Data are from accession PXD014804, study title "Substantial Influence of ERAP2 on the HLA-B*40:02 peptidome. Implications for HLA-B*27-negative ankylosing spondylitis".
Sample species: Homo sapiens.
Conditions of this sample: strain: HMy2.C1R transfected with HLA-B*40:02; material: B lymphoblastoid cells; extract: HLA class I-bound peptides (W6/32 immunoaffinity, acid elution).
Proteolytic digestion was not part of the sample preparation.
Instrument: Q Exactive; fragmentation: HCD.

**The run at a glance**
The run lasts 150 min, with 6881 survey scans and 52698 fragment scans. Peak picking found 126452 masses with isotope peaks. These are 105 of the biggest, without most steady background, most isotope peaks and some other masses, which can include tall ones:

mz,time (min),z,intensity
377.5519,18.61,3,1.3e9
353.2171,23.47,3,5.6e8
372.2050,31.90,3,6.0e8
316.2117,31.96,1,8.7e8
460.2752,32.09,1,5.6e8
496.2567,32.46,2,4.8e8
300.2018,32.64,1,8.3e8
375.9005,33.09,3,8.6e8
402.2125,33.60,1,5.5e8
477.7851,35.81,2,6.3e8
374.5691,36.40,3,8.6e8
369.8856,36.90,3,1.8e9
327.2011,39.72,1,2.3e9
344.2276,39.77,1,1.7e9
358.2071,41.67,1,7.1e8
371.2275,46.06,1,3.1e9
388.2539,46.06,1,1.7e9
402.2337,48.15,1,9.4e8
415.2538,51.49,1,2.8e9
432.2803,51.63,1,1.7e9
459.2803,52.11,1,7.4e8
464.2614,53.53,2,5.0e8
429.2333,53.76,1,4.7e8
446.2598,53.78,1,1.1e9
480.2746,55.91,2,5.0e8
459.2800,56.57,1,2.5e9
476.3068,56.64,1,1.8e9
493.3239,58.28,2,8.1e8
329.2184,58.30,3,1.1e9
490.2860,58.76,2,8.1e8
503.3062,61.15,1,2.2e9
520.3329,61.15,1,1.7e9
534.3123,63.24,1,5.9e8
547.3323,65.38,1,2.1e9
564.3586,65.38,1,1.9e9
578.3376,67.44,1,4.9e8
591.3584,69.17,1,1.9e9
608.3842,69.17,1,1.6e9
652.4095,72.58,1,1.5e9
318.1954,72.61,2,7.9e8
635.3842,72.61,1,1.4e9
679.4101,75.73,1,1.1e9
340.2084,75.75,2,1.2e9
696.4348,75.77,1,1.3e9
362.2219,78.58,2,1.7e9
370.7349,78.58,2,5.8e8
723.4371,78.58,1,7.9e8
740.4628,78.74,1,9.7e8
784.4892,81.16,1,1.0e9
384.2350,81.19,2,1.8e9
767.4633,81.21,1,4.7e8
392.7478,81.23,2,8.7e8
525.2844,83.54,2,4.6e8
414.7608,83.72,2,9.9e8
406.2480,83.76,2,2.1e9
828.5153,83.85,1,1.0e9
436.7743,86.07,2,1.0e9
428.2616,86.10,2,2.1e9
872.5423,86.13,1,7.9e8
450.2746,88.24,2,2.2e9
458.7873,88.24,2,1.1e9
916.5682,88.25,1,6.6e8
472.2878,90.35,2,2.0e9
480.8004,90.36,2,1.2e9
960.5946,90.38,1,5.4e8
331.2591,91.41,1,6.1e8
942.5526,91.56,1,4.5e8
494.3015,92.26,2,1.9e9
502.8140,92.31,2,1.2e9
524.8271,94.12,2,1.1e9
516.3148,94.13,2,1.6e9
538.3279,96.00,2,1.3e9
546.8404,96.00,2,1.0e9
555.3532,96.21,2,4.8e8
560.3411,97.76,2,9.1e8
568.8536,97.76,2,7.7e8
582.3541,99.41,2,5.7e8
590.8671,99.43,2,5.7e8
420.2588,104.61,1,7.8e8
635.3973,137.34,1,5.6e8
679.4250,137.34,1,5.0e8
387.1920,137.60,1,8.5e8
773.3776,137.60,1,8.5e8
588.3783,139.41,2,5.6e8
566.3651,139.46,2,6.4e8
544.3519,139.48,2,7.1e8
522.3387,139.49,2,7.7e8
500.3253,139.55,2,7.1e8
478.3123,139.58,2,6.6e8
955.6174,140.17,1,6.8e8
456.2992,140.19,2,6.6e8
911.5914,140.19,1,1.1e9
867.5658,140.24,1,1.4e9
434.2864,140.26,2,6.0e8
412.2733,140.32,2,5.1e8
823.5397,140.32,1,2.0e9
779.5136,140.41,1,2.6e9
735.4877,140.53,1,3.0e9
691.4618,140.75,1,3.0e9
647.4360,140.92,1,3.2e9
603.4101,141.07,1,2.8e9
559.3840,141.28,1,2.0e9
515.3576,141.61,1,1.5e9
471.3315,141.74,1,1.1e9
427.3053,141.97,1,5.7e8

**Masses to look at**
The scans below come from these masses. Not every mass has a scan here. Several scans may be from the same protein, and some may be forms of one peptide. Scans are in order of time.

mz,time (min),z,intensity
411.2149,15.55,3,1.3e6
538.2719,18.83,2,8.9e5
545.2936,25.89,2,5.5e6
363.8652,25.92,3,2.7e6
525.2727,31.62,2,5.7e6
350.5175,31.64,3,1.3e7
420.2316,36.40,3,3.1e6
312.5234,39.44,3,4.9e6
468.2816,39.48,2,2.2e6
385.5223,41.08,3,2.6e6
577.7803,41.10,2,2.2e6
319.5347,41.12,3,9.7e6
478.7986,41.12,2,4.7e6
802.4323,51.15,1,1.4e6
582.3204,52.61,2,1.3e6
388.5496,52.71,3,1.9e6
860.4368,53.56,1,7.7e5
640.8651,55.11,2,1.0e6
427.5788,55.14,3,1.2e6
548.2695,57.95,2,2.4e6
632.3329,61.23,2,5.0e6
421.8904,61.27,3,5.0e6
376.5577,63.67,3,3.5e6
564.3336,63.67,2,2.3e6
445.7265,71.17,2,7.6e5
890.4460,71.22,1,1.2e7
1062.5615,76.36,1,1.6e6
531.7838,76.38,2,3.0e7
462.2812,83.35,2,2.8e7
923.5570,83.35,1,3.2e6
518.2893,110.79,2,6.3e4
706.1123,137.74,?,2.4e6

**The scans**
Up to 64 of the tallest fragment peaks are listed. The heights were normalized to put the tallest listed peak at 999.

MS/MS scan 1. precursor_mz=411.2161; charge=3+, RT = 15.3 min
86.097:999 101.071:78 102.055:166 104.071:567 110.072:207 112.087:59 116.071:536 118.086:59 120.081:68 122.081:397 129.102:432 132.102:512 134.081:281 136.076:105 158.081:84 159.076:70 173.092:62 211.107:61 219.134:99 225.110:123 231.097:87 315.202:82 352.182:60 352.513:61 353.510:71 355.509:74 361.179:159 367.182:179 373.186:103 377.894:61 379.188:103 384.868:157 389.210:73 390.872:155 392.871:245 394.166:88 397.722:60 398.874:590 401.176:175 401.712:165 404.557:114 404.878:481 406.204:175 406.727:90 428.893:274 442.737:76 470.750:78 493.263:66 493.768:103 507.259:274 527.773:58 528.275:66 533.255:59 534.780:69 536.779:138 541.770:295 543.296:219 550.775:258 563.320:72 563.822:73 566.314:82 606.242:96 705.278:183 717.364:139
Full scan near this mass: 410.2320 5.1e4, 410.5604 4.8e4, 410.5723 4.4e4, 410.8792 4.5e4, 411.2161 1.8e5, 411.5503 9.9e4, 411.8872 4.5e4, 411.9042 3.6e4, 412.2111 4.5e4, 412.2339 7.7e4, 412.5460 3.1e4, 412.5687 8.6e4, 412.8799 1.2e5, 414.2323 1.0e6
Fragment annotation: -
Peptide call: unassigned

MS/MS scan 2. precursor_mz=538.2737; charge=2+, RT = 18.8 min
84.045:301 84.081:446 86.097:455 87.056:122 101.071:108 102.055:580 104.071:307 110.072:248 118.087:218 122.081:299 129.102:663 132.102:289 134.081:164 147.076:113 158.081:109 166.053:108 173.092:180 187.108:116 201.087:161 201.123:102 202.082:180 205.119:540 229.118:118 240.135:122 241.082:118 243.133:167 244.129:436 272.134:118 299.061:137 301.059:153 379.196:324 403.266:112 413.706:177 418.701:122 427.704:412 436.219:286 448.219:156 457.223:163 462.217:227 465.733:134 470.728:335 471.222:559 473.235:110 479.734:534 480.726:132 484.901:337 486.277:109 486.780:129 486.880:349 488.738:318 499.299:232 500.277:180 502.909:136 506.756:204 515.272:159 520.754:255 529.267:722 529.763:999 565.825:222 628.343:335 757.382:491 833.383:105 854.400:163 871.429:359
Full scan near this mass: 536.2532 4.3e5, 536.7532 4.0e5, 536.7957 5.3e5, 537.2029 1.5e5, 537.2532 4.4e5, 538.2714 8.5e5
Fragment annotation: [(529.763, "parent-NH3++"), (529.267, "parent-H2O++"), (102.055, "Imm-E"), (471.222, "b(8)-NH3++"), (205.119, "y(2)"), (479.734, "b(8)++"), (757.382, "b(6)"), (84.081, "Imm-K-NH3"), (244.129, "internal-DK"), (427.704, "b(7)-NH3++"), (871.429, "b(7)"), (628.343, "b(5)"), (470.728, "b(8)-H2O++"), (379.196, "b(6)++"), (84.045, "Imm-E-H2O"), (436.219, "b(7)++"), (499.299, "b(4)"), (118.087, "y(1)"), (202.082, "internal-NS"), (854.400, "b(7)-NH3"), (87.056, "Imm-N"), (272.134, "b(2)"), (229.118, "internal-VE"), (187.108, "y(2)-H2O"), (201.123, "internal-VE-CO")]
Peptide call: RDKVEENSV
Match confidence: confident, 99%

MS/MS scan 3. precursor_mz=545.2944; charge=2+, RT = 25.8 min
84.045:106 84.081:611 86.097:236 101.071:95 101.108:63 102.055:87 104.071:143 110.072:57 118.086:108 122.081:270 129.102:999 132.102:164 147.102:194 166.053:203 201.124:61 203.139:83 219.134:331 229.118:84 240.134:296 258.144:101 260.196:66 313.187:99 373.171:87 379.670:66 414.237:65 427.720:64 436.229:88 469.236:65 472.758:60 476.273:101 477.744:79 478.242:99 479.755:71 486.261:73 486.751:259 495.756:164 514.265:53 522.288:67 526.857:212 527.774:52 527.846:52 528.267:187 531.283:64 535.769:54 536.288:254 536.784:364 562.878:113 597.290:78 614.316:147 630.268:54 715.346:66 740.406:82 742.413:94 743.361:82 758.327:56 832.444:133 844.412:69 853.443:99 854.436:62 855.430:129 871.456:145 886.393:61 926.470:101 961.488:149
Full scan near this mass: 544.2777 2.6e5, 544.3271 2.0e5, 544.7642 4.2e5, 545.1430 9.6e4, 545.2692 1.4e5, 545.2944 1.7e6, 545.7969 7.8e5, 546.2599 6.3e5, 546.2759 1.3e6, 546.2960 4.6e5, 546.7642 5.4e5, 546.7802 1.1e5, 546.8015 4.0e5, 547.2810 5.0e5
Fragment annotation: [(84.081, "Imm-K-NH3"), (536.784, "parent-NH3++"), (219.134, "y(2)"), (240.134, "b(2)-H2O"), (486.751, "b(8)++"), (536.288, "parent-H2O++"), (86.097, "Imm-L/I"), (961.488, "y(8)"), (614.316, "b(5)"), (871.456, "b(7)"), (832.444, "y(7)"), (118.086, "y(1)"), (84.045, "Imm-E-H2O"), (476.273, "y(4)"), (258.144, "b(2)"), (853.443, "b(7)-H2O"), (478.242, "b(8)-NH3++"), (101.071, "Imm-Q"), (742.413, "b(6)"), (436.229, "b(7)++"), (102.055, "Imm-E"), (373.171, "b(3)"), (229.118, "internal-DI"), (477.744, "b(8)-H2O++"), (597.290, "b(5)-NH3"), (486.261, "b(4)"), (469.236, "b(4)-NH3"), (427.720, "b(7)-NH3++"), (101.108, "a(1)"), (854.436, "b(7)-NH3"), (201.124, "y(2)-H2O")]
Peptide call: KEDIQKETV
Match confidence: confident, 99%

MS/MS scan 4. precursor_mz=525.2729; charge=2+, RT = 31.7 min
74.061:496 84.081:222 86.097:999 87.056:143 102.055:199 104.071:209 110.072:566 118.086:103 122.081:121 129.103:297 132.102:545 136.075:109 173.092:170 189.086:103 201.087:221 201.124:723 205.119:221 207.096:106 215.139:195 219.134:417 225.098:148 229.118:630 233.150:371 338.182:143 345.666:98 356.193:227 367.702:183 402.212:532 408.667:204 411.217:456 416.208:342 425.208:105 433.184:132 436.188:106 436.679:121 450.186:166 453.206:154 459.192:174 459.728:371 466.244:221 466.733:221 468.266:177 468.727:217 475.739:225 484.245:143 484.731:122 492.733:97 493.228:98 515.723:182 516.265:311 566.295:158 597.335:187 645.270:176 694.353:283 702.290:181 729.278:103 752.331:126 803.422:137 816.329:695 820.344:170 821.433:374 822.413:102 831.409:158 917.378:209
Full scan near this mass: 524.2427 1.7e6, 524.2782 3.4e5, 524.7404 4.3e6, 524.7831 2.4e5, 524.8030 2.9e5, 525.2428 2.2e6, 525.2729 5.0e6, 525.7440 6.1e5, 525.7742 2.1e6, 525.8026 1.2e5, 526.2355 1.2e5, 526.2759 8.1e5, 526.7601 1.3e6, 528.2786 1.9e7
Fragment annotation: [(86.097, "Imm-L/I"), (201.124, "a(2)"), (229.118, "b(2)"), (110.072, "Imm-H"), (132.102, "y(1)"), (402.212, "y(7)-H2O++"), (411.217, "y(7)++"), (219.134, "y(2)"), (821.433, "y(7)"), (459.728, "b(8)++"), (416.208, "b(7)++"), (516.265, "parent-H2O++"), (694.353, "b(6)"), (356.193, "y(3)"), (475.739, "y(8)++"), (466.733, "y(8)-H2O++"), (466.244, "y(4)-H2O"), (102.055, "Imm-E"), (597.335, "y(5)"), (367.702, "y(6)++"), (566.295, "b(5)"), (831.409, "b(7)"), (453.206, "b(4)"), (225.098, "internal-SH"), (338.182, "y(3)-H2O"), (803.422, "y(7)-H2O")]
Peptide call: VESHIQHSL
Match confidence: confident, 99%

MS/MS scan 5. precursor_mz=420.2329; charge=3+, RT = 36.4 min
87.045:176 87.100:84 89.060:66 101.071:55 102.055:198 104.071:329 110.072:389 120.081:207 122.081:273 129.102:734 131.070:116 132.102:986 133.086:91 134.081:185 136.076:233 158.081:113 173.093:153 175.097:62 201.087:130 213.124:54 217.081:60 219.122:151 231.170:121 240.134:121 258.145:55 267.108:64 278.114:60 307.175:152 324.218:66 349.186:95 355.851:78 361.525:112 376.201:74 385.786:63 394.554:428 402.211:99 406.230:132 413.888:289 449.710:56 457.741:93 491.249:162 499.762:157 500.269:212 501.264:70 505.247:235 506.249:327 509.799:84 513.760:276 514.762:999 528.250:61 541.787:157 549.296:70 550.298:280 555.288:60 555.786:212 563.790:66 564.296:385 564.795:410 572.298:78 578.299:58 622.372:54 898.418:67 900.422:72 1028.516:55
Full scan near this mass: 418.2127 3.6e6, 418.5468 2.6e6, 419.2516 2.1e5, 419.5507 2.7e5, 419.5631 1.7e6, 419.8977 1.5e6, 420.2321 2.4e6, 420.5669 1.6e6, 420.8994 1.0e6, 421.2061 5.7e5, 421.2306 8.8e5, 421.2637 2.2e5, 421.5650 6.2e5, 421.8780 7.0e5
Fragment annotation: [(514.762, "b(8)++"), (132.102, "y(1)"), (564.795, "b(9)++ 13C"), (110.072, "Imm-H"), (564.296, "b(9)++"), (506.249, "b(8)-NH3++"), (136.076, "Imm-Y"), (555.786, "b(9)-NH3++"), (102.055, "Imm-E"), (491.249, "y(4)-NH3"), (231.170, "y(2)"), (240.134, "b(2)-H2O"), (457.741, "b(7)++"), (555.288, "b(9)-H2O++"), (1028.516, "b(8)"), (258.145, "b(2)"), (622.372, "b(5)")]
Peptide call: KEKVHEYNVL
Match confidence: confident, 99%

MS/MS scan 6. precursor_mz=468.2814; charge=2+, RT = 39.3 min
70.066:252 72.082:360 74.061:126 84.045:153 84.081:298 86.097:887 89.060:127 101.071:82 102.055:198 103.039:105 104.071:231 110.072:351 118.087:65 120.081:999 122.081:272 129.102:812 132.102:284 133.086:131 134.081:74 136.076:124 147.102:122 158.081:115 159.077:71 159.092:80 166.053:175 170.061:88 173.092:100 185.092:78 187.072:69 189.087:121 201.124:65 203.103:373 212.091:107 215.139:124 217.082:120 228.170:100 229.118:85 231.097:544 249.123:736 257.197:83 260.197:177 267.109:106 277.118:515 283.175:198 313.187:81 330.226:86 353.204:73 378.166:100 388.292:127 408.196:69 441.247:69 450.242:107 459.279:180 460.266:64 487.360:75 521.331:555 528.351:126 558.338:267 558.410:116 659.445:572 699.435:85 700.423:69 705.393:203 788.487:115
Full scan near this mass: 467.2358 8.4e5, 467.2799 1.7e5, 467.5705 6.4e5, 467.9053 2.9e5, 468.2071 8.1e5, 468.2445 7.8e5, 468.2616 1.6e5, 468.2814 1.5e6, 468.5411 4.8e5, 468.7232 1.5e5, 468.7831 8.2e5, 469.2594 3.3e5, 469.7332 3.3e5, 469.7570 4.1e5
Fragment annotation: [(120.081, "Imm-F"), (86.097, "Imm-L/I"), (249.123, "a(2)"), (659.445, "y(6)"), (277.118, "b(2)"), (72.082, "Imm-V"), (84.081, "Imm-K-NH3"), (132.102, "y(1)"), (102.055, "Imm-E"), (459.279, "parent-H2O++"), (260.197, "y(2)"), (84.045, "Imm-E-H2O"), (388.292, "y(3)"), (74.061, "Imm-T"), (788.487, "y(7)"), (378.166, "b(3)"), (330.226, "y(6)++"), (487.360, "y(4)")]
Peptide call: FETAVKKL
Match confidence: confident, 99%

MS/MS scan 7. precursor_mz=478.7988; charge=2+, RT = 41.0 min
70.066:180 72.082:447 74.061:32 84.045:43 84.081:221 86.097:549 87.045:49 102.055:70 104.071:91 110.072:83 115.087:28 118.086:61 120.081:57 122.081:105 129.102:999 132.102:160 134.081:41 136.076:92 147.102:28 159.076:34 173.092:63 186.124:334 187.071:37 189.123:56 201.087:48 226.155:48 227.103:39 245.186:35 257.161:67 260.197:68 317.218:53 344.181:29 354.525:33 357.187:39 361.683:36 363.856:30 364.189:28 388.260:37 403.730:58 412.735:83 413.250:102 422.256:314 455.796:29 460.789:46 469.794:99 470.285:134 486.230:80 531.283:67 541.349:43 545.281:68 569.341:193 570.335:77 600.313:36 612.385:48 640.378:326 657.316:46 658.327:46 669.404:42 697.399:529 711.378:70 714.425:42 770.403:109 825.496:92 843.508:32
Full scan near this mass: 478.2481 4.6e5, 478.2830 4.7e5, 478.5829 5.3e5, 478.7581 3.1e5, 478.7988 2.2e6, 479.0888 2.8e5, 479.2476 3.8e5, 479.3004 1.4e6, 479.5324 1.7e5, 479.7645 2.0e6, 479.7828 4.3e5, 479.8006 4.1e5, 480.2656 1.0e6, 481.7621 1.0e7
Fragment annotation: [(86.097, "Imm-L/I"), (697.399, "b(7)"), (72.082, "Imm-V"), (186.124, "internal-GK"), (640.378, "b(6)"), (84.081, "Imm-K-NH3"), (569.341, "b(5)"), (132.102, "y(1)"), (470.285, "parent-NH3++"), (413.250, "b(8)++"), (469.794, "parent-H2O++"), (825.496, "b(8)"), (102.055, "Imm-E"), (260.197, "y(2)"), (257.161, "internal-AGK"), (173.092, "a(2)"), (317.218, "y(3)"), (612.385, "a(6)"), (201.087, "b(2)"), (541.349, "a(5)"), (84.045, "Imm-E-H2O"), (669.404, "a(7)"), (357.187, "b(3)"), (388.260, "y(4)")]
Peptide call: AERLVAGKL
Match confidence: confident, 99%

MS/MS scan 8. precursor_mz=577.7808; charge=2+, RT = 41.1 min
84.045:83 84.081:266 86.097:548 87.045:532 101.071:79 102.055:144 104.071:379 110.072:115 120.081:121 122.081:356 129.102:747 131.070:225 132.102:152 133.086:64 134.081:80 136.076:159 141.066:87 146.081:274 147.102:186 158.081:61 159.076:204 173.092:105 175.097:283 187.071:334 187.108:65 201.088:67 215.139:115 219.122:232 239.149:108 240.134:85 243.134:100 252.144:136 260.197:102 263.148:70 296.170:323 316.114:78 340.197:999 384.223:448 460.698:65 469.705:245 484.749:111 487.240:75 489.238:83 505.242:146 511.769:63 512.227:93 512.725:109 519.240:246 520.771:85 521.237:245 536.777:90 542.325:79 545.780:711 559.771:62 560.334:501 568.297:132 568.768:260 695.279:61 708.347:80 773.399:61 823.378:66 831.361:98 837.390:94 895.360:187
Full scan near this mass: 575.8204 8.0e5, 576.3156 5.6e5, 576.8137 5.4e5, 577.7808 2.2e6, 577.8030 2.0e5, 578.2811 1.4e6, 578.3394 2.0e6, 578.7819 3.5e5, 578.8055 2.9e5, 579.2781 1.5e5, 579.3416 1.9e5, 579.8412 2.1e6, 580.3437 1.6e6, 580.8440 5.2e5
Fragment annotation: [(545.780, "parent-CH4SO++"), (86.097, "Imm-L/I"), (187.071, "b(2)"), (84.081, "Imm-K-NH3"), (568.768, "parent-H2O++"), (159.076, "a(2)"), (895.360, "b(7)"), (132.102, "y(1)"), (102.055, "Imm-E"), (120.081, "Imm-F"), (484.749, "y(7)++"), (512.725, "b(8)++ 13C"), (260.197, "y(2)"), (831.361, "b(7)-CH4SO"), (512.227, "b(8)++"), (84.045, "Imm-E-H2O"), (316.114, "b(3)")]
Peptide call: GEEFRM(+15.99)EKL
Match confidence: confident, 98%

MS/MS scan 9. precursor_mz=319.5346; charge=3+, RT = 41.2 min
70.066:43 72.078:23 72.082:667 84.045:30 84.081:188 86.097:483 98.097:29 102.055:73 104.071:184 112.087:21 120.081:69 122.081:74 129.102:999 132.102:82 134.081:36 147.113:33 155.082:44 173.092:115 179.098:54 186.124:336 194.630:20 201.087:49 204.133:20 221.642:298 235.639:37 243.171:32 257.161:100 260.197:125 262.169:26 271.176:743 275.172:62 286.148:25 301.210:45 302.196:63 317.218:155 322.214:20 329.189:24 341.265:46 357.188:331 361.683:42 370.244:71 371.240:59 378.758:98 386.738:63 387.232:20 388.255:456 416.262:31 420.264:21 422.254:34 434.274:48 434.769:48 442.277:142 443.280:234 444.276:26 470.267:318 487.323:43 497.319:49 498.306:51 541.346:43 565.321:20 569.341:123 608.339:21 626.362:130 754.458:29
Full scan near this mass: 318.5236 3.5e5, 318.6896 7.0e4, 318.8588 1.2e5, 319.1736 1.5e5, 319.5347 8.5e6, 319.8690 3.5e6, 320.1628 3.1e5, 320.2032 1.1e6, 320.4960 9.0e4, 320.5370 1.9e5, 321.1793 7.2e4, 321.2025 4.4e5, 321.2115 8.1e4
Same neutral mass as scan 7, at another charge and at about the same time. Recurring here: scan 7's b(2), b(3), b(5), y(1), y(2), y(3) and y(4).
Fragment annotation: [(72.082, "Imm-V"), (86.097, "Imm-L/I"), (388.255, "y(4)"), (186.124, "internal-GK"), (357.188, "b(3)"), (470.267, "b(4)"), (443.280, "y(8)++"), (84.081, "Imm-K-NH3"), (317.218, "y(3)"), (442.277, "a(4)"), (260.197, "y(2)"), (569.341, "b(5)"), (173.092, "a(2)"), (257.161, "internal-AGK"), (378.758, "y(7)++"), (132.102, "y(1)"), (102.055, "Imm-E"), (370.244, "y(7)-NH3++"), (179.098, "b(3)++"), (498.306, "internal-ERLV"), (201.087, "b(2)"), (434.274, "y(8)-H2O++"), (434.769, "y(8)-NH3++"), (541.346, "a(5)"), (487.323, "y(5)"), (235.639, "b(4)++"), (243.171, "y(2)-NH3"), (84.045, "Imm-E-H2O"), (286.148, "internal-ER"), (329.189, "a(3)"), (112.087, "Imm-R-NH3"), (194.630, "y(4)++")]
Peptide call: AERLVAGKL
Match confidence: confident, 99%

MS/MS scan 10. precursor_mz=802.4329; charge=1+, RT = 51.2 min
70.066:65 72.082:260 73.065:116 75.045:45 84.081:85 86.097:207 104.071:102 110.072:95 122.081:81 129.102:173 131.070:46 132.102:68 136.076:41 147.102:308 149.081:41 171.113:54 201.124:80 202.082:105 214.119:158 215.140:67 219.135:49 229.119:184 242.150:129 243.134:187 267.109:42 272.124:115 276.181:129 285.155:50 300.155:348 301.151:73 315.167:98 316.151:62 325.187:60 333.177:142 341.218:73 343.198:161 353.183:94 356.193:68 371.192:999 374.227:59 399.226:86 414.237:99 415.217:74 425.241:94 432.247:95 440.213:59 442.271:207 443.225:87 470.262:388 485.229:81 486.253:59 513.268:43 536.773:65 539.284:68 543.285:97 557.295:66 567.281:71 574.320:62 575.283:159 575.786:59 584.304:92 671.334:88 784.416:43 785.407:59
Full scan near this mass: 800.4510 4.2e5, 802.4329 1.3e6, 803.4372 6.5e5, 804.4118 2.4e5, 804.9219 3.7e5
Fragment annotation: [(371.192, "b(4)"), (470.262, "b(5)"), (300.155, "b(3)"), (72.082, "Imm-V"), (86.097, "Imm-L/I"), (229.119, "b(2)"), (343.198, "a(4)"), (214.119, "internal-VN"), (333.177, "y(3)"), (242.150, "internal-AAV"), (272.124, "internal-EAA"), (202.082, "internal-NS"), (414.237, "y(4)-H2O"), (315.167, "y(3)-H2O"), (432.247, "y(4)"), (353.183, "b(4)-H2O"), (584.304, "b(6)"), (671.334, "b(7)"), (201.124, "a(2)"), (415.217, "y(4)-NH3"), (301.151, "internal-VNS"), (567.281, "b(6)-NH3"), (132.102, "y(1)"), (356.193, "internal-AAVN"), (557.295, "y(6)-NH3"), (574.320, "y(6)"), (785.407, "parent-NH3"), (486.253, "y(5)-NH3"), (171.113, "internal-AV"), (285.155, "internal-AVN"), (219.135, "y(2)"), (784.416, "parent-H2O")]
Peptide call: VEAAVNSL
Match confidence: fairly confident, 90%
Runners-up: LQEVNSL, doubtful, 10%

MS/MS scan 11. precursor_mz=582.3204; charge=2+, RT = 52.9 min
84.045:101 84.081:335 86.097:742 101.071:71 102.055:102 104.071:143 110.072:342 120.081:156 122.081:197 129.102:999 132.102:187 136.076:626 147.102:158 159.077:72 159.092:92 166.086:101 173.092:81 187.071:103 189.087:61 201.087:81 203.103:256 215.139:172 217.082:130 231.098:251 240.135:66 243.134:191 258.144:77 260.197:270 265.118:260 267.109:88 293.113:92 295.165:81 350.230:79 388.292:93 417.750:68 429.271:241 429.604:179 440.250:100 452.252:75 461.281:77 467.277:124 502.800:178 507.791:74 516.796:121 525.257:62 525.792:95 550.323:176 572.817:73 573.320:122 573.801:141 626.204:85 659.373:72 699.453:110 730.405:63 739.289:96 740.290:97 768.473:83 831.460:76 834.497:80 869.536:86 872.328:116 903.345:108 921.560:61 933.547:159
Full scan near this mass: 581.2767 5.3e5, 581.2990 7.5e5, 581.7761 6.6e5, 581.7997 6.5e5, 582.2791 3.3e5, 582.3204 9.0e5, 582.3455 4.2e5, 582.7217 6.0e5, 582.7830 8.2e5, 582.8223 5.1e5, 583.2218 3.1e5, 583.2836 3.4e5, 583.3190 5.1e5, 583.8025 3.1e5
Fragment annotation: [(86.097, "Imm-L/I"), (84.081, "Imm-K-NH3"), (260.197, "y(2)"), (203.103, "a(2)"), (231.098, "b(2)"), (132.102, "y(1)"), (550.323, "parent-CH4SO++"), (933.547, "y(8)"), (467.277, "y(8)++"), (573.320, "parent-H2O++"), (102.055, "Imm-E"), (84.045, "Imm-E-H2O"), (388.292, "y(3)")]
Peptide call: TEGM(+15.99)DIIKKI
Match confidence: fairly confident, 90%

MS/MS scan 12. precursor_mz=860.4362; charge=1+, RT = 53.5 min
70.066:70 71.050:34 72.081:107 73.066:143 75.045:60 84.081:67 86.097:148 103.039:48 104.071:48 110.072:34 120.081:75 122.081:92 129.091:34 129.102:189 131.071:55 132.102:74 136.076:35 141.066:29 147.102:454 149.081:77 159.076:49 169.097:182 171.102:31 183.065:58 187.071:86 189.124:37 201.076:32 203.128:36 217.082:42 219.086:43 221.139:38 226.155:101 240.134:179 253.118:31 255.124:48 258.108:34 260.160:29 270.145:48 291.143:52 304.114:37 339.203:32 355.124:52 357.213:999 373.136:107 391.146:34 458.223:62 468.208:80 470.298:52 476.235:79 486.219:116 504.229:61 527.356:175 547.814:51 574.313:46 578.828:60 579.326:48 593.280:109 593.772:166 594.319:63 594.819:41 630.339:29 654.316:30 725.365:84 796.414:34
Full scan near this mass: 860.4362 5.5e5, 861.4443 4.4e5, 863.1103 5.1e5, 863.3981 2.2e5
Fragment annotation: [(357.213, "y(4)"), (240.134, "internal-PAA"), (86.097, "Imm-L/I"), (486.219, "b(5)-H2O"), (72.081, "Imm-V"), (373.136, "b(4)-H2O"), (476.235, "a(5)"), (70.066, "Imm-P"), (504.229, "b(5)"), (470.298, "y(5)"), (217.082, "b(2)"), (189.124, "y(2)"), (304.114, "b(3)"), (391.146, "b(4)"), (339.203, "y(4)-H2O"), (654.316, "b(7)-H2O"), (260.160, "y(3)")]
Peptide call: SESSLPAAV
Match confidence: confident, 99%

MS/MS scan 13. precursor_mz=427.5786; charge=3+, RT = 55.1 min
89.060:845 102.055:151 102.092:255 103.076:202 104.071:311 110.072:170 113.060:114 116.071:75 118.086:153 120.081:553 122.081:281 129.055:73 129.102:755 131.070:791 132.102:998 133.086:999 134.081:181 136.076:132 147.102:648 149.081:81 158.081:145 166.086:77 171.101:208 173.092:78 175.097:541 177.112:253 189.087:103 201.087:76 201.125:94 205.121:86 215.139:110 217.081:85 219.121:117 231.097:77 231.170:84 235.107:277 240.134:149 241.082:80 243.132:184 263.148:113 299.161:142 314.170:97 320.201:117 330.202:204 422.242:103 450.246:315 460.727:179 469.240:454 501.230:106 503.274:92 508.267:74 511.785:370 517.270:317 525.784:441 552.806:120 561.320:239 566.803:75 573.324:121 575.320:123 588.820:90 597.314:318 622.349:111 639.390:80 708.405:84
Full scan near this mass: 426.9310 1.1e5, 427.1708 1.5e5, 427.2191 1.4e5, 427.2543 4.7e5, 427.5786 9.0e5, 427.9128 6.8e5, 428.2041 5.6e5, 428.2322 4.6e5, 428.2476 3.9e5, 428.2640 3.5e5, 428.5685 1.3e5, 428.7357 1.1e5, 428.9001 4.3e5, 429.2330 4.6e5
Fragment annotation: [(132.102, "y(1)"), (469.240, "b(8)++"), (525.784, "b(9)++"), (517.270, "b(9)-NH3++"), (460.727, "b(8)-NH3++"), (102.055, "Imm-E"), (240.134, "b(2)-H2O"), (575.320, "b(10)++"), (501.230, "b(4)"), (231.170, "y(2)"), (566.803, "b(10)-NH3++")]
Peptide call: KEQDKPPNLVL
Match confidence: fairly confident, 90%

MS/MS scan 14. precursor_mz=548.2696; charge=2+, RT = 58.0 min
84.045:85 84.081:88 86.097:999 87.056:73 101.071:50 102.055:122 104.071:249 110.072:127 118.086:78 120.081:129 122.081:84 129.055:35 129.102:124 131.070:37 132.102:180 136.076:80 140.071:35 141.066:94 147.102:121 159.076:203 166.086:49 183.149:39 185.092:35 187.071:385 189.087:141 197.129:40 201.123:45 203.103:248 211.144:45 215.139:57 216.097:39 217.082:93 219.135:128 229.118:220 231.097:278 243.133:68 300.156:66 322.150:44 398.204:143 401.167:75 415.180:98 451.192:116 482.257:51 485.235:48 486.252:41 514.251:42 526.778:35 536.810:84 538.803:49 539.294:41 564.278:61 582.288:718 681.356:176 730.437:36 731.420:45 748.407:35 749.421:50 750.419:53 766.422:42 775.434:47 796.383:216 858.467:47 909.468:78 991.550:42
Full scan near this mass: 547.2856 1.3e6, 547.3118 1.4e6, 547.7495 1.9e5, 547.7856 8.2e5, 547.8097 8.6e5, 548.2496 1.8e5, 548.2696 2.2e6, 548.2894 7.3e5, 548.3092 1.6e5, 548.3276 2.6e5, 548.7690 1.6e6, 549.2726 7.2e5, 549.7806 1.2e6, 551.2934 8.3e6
Fragment annotation: [(86.097, "Imm-L/I"), (582.288, "y(5)"), (187.071, "b(2)"), (229.118, "internal-ID"), (796.383, "y(7)"), (159.076, "a(2)"), (132.102, "y(1)"), (681.356, "y(6)"), (398.204, "y(3)"), (110.072, "Imm-H"), (102.055, "Imm-E"), (451.192, "internal-PSHE"), (415.180, "b(4)"), (84.045, "Imm-E-H2O"), (909.468, "y(8)"), (243.133, "y(2)-H2O"), (300.156, "b(3)"), (564.278, "y(5)-H2O"), (485.235, "y(4)"), (201.123, "internal-ID-CO"), (322.150, "internal-PSH"), (514.251, "b(5)"), (486.252, "a(5)"), (197.129, "internal-VP"), (185.092, "internal-PS")]
Peptide call: GEIDVPSHEL
Match confidence: confident, 99%

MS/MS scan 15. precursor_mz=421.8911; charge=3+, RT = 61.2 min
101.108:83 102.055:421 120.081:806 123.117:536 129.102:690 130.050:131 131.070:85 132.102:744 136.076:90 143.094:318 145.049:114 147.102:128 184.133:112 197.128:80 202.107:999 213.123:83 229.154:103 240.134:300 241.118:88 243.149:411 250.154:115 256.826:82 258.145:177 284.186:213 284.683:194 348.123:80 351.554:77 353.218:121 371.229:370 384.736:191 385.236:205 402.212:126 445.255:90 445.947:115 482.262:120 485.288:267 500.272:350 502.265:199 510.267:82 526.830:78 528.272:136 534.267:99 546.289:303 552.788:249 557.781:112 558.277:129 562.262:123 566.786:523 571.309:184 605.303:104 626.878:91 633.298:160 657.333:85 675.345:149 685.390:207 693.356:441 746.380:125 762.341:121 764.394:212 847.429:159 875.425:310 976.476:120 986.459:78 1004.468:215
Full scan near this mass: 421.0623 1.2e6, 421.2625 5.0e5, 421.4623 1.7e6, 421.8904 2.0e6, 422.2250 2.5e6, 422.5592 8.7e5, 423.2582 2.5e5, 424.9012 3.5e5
Fragment annotation: [(120.081, "Imm-F"), (132.102, "y(1)"), (566.786, "b(9)++"), (693.356, "y(5)"), (102.055, "Imm-E"), (371.229, "b(3)"), (500.272, "b(4)"), (875.425, "y(7)-H2O"), (546.289, "y(4)"), (240.134, "b(2)-H2O"), (764.394, "y(6)"), (502.265, "b(8)++"), (571.309, "b(5)"), (258.145, "b(2)"), (675.345, "y(5)-H2O"), (528.272, "y(4)-H2O"), (558.277, "b(9)-NH3++"), (746.380, "y(6)-H2O"), (562.262, "internal-FREE"), (353.218, "b(3)-H2O"), (482.262, "b(4)-H2O"), (557.781, "b(9)-H2O++"), (241.118, "b(2)-NH3"), (101.108, "a(1)")]
Peptide call: KELEAFREEL
Match confidence: confident, 99%

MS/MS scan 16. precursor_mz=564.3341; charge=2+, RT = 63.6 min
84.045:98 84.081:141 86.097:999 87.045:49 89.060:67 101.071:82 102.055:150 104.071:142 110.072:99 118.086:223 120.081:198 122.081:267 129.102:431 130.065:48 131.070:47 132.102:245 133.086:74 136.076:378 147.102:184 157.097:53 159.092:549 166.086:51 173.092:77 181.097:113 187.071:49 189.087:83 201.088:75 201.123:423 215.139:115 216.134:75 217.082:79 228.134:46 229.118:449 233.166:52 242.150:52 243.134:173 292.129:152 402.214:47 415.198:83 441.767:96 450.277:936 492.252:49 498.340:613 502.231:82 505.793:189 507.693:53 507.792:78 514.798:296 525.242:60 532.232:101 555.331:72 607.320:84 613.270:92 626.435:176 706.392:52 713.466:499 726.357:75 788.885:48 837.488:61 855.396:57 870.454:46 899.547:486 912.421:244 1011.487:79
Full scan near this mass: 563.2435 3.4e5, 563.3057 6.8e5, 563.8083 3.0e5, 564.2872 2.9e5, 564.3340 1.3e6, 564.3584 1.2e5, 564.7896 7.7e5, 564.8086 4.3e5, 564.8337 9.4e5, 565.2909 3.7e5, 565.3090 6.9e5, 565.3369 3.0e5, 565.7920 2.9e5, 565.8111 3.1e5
Fragment annotation: [(86.097, "Imm-L/I"), (450.277, "y(7)++"), (498.340, "y(4)"), (159.092, "Imm-W"), (713.466, "y(6)"), (899.547, "y(7)"), (229.118, "b(2)"), (201.123, "a(2)"), (514.798, "y(8)++"), (132.102, "y(1)"), (505.793, "y(8)-H2O++"), (626.435, "y(5)"), (102.055, "Imm-E"), (84.081, "Imm-K-NH3"), (84.045, "Imm-E-H2O"), (441.767, "y(7)-NH3++"), (415.198, "b(3)"), (502.231, "b(4)"), (216.134, "internal-SK"), (555.331, "parent-H2O++"), (402.214, "internal-WSK")]
Peptide call: VEWSKPRLL
Match confidence: confident, 99%

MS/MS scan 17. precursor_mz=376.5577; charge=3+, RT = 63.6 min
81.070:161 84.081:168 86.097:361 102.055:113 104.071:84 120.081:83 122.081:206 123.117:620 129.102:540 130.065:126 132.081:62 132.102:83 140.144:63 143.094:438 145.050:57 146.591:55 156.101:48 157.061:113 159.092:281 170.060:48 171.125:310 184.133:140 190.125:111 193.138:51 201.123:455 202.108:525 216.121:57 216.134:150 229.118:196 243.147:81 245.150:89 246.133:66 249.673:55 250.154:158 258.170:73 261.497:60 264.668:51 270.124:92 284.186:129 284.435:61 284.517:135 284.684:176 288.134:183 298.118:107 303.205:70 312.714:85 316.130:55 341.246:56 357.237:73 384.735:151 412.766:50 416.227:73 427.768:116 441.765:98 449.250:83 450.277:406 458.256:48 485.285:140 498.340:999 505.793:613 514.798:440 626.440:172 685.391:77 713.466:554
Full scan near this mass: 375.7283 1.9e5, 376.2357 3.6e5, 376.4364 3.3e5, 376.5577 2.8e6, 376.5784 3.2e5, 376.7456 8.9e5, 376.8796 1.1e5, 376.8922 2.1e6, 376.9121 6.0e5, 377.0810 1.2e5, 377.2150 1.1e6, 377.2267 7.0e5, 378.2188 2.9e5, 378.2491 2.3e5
Same neutral mass as scan 16, in a different charge state and at about the same time. Shared peaks include scan 16's b(2), y(1), y(4), y(5), y(6), y(7)++ and y(8)++.
Fragment annotation: [(498.340, "y(4)"), (505.793, "y(8)-H2O++"), (713.466, "y(6)"), (201.123, "a(2)"), (514.798, "y(8)++"), (450.277, "y(7)++"), (86.097, "Imm-L/I"), (159.092, "Imm-W"), (229.118, "b(2)"), (288.134, "internal-EW-CO"), (626.440, "y(5)"), (84.081, "Imm-K-NH3"), (216.134, "internal-SK"), (102.055, "Imm-E"), (298.118, "internal-EW-H2O"), (441.765, "y(7)-NH3++"), (132.102, "y(1)"), (357.237, "y(6)++"), (249.673, "y(4)++"), (316.130, "internal-EW")]
Peptide call: VEWSKPRLL
Match confidence: confident, 99%

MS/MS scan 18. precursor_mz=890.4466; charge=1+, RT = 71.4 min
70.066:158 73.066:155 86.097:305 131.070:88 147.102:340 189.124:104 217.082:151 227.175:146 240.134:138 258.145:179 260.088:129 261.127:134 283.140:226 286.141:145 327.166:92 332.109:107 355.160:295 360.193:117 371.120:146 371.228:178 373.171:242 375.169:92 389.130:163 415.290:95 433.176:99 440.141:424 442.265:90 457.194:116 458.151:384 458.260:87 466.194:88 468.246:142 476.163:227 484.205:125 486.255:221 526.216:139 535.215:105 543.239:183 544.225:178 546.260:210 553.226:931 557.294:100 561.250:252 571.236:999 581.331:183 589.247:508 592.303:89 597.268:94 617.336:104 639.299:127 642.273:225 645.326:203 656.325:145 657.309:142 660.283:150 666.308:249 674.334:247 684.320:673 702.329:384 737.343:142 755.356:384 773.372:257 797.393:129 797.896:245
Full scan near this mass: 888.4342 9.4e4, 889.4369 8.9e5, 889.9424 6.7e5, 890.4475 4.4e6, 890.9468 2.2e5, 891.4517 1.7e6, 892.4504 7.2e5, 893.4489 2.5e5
Fragment annotation: [(571.236, "b(6)-H2O"), (684.320, "b(7)-H2O"), (589.247, "b(6)"), (458.151, "b(5)-H2O"), (702.329, "b(7)"), (755.356, "b(8)-H2O"), (86.097, "Imm-L/I"), (773.372, "b(8)"), (561.250, "a(6)"), (674.334, "a(7)"), (373.171, "internal-DGSL"), (476.163, "b(5)"), (258.145, "internal-GSL"), (371.228, "internal-GSLL"), (389.130, "b(4)"), (217.082, "b(2)"), (371.120, "b(4)-H2O"), (240.134, "internal-GSL-H2O"), (260.088, "internal-DGS"), (332.109, "b(3)"), (189.124, "y(2)"), (415.290, "y(4)")]
Peptide call: SEDGSLLAV
Match confidence: confident, 99%

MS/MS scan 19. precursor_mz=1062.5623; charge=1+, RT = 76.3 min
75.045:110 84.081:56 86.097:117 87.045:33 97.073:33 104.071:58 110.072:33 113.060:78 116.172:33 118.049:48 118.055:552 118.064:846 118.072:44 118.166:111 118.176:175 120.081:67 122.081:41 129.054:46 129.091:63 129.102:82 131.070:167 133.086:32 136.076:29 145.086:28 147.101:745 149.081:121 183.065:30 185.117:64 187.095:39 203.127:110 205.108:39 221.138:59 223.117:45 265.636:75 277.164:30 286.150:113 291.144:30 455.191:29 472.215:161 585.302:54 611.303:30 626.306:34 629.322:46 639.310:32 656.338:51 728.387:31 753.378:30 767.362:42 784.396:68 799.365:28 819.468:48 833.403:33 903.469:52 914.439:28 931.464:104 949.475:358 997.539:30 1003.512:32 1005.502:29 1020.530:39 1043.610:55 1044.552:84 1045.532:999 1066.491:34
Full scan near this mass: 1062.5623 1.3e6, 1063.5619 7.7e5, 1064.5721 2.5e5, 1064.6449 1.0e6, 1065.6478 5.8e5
Fragment annotation: [(1045.532, "parent-NH3"), (472.215, "b(4)"), (86.097, "Imm-L/I"), (286.150, "b(2)"), (931.464, "b(8)"), (1044.552, "parent-H2O"), (784.396, "b(7)"), (120.081, "Imm-F"), (585.302, "b(5)"), (903.469, "a(8)"), (656.338, "b(6)"), (767.362, "b(7)-NH3"), (639.310, "b(6)-NH3"), (455.191, "b(4)-NH3"), (914.439, "b(8)-NH3")]
Peptide call: REGEIAQFL
Match confidence: confident, 99%

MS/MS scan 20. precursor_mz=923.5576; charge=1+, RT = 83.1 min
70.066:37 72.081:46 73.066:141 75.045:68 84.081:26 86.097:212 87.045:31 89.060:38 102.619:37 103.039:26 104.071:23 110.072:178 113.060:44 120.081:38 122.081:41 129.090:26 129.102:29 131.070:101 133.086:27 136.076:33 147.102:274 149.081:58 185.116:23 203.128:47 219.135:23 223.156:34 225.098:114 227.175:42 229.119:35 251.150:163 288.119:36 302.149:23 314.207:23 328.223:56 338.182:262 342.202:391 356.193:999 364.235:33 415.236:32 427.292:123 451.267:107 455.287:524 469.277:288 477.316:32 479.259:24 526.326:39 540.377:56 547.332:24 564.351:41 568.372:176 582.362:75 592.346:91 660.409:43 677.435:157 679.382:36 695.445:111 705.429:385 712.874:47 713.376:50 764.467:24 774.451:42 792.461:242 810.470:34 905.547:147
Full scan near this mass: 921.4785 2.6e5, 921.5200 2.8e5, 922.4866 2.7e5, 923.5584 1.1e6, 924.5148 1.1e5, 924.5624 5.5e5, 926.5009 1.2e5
Fragment annotation: [(356.193, "y(3)"), (455.287, "b(4)"), (342.202, "b(3)"), (705.429, "b(6)"), (469.277, "y(4)"), (338.182, "y(3)-H2O"), (792.461, "b(7)"), (86.097, "Imm-L/I"), (110.072, "Imm-H"), (568.372, "b(5)"), (251.150, "internal-IH"), (677.435, "y(6)-H2O"), (905.547, "parent-H2O"), (427.292, "a(4)"), (225.098, "internal-HS"), (695.445, "y(6)"), (451.267, "y(4)-H2O"), (582.362, "y(5)"), (540.377, "a(5)"), (774.451, "b(7)-H2O"), (227.175, "internal-II"), (564.351, "y(5)-H2O"), (229.119, "b(2)"), (810.470, "y(7)"), (223.156, "internal-IH-CO"), (364.235, "internal-IIH"), (477.316, "internal-IIIH"), (764.467, "a(7)"), (219.135, "y(2)"), (314.207, "a(3)")]
Peptide call: LDIIIHSL
Match confidence: confident, 99%

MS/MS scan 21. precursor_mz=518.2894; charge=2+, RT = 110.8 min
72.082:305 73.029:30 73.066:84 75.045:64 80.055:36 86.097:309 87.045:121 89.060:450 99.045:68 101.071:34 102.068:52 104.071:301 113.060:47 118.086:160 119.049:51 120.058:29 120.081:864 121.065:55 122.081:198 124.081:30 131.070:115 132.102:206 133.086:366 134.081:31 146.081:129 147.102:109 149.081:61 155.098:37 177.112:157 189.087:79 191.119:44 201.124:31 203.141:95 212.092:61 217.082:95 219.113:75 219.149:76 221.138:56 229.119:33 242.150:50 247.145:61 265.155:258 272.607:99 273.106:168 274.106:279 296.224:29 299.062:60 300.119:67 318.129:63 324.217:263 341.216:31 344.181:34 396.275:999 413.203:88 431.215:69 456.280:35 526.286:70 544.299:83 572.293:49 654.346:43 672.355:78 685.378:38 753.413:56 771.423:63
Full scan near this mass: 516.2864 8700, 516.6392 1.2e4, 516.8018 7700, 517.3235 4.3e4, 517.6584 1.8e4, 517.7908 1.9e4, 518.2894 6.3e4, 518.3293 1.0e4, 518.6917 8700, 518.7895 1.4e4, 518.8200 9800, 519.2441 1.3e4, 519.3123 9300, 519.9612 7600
Fragment annotation: [(120.081, "Imm-F"), (86.097, "Imm-L/I"), (72.082, "Imm-V"), (265.155, "y(2)"), (118.086, "y(1)"), (217.082, "b(2)"), (413.203, "b(4)-H2O"), (544.299, "b(5)"), (189.087, "a(2)"), (672.355, "b(6)"), (526.286, "b(5)-H2O"), (431.215, "b(4)"), (300.119, "b(3)-H2O"), (318.129, "b(3)"), (771.423, "b(7)"), (247.145, "y(2)-H2O"), (753.413, "b(7)-H2O"), (654.346, "b(6)-H2O"), (456.280, "internal-TLLQ"), (344.181, "internal-ETL"), (101.071, "Imm-Q"), (341.216, "internal-LQV")]
Peptide call: SETLLQVFV
Match confidence: confident, 99%

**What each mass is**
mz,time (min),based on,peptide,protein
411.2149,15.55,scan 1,unlabelled,-
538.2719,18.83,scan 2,RDKVEENSV,PHF3
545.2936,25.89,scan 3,KEDIQKETV,XRCC5
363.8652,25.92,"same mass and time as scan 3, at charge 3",KEDIQKETV,XRCC5
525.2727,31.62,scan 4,VESHIQHSL,ZSWIM1
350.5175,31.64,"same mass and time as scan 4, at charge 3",VESHIQHSL,ZSWIM1
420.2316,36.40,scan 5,KEKVHEYNVL,LRPAP1
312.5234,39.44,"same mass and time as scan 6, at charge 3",FETAVKKL,RANBP2
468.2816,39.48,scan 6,FETAVKKL,RANBP2
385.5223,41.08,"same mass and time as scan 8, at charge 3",GEEFRM(+15.99)EKL,LRPAP1
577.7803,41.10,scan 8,GEEFRM(+15.99)EKL,LRPAP1
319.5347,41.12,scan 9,AERLVAGKL,RPN1
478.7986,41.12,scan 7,AERLVAGKL,RPN1
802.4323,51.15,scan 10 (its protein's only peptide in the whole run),VEAAVNSL,FTL (rests on one peptide)
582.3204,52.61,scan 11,TEGM(+15.99)DIIKKI,PPIL4
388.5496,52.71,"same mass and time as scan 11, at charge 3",TEGM(+15.99)DIIKKI,PPIL4
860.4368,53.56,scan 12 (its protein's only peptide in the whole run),SESSLPAAV,PRAM1 (rests on one peptide)
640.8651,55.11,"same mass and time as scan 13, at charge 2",KEQDKPPNLVL,PPIL4
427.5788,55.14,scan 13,KEQDKPPNLVL,PPIL4
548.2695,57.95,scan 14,GEIDVPSHEL,PHF3
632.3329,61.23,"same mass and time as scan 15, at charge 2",KELEAFREEL,LRPAP1
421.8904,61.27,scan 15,KELEAFREEL,LRPAP1
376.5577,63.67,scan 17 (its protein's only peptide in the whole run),VEWSKPRLL,IQCE (rests on one peptide)
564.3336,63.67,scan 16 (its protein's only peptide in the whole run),VEWSKPRLL,IQCE (rests on one peptide)
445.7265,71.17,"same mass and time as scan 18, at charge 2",SEDGSLLAV,WDR75
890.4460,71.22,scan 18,SEDGSLLAV,WDR75
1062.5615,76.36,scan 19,REGEIAQFL,AIP
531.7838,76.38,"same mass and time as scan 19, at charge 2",REGEIAQFL,AIP
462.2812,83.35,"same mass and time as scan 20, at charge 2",LDIIIHSL,XRCC5
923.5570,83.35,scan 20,LDIIIHSL,XRCC5
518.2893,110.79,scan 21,SETLLQVFV,SMPD4
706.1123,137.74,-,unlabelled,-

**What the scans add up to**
- Scans 2 and 14: 2 peptides of PHD finger protein 3 (PHF3, Q92576). These scans cover residues 115-123 and 244-253 of its 2039 residues.
- Scans 3 and 20: 2 peptides of X-ray repair cross-complementing protein 5 (XRCC5, P13010). These scans cover residues 147-154 and 286-294 of its 732 residues.
- Scans 5, 8 and 15: 3 peptides of Alpha-2-macroglobulin receptor-associated protein (LRPAP1, P30533). These scans cover residues 51-59, 180-189 and 272-281 of its 357 residues.
- Scans 11 and 13: 2 peptides of Peptidyl-prolyl cis-trans isomerase-like 4 (PPIL4, Q8WUA2). These scans cover residues 130-139 and 341-351 of its 492 residues.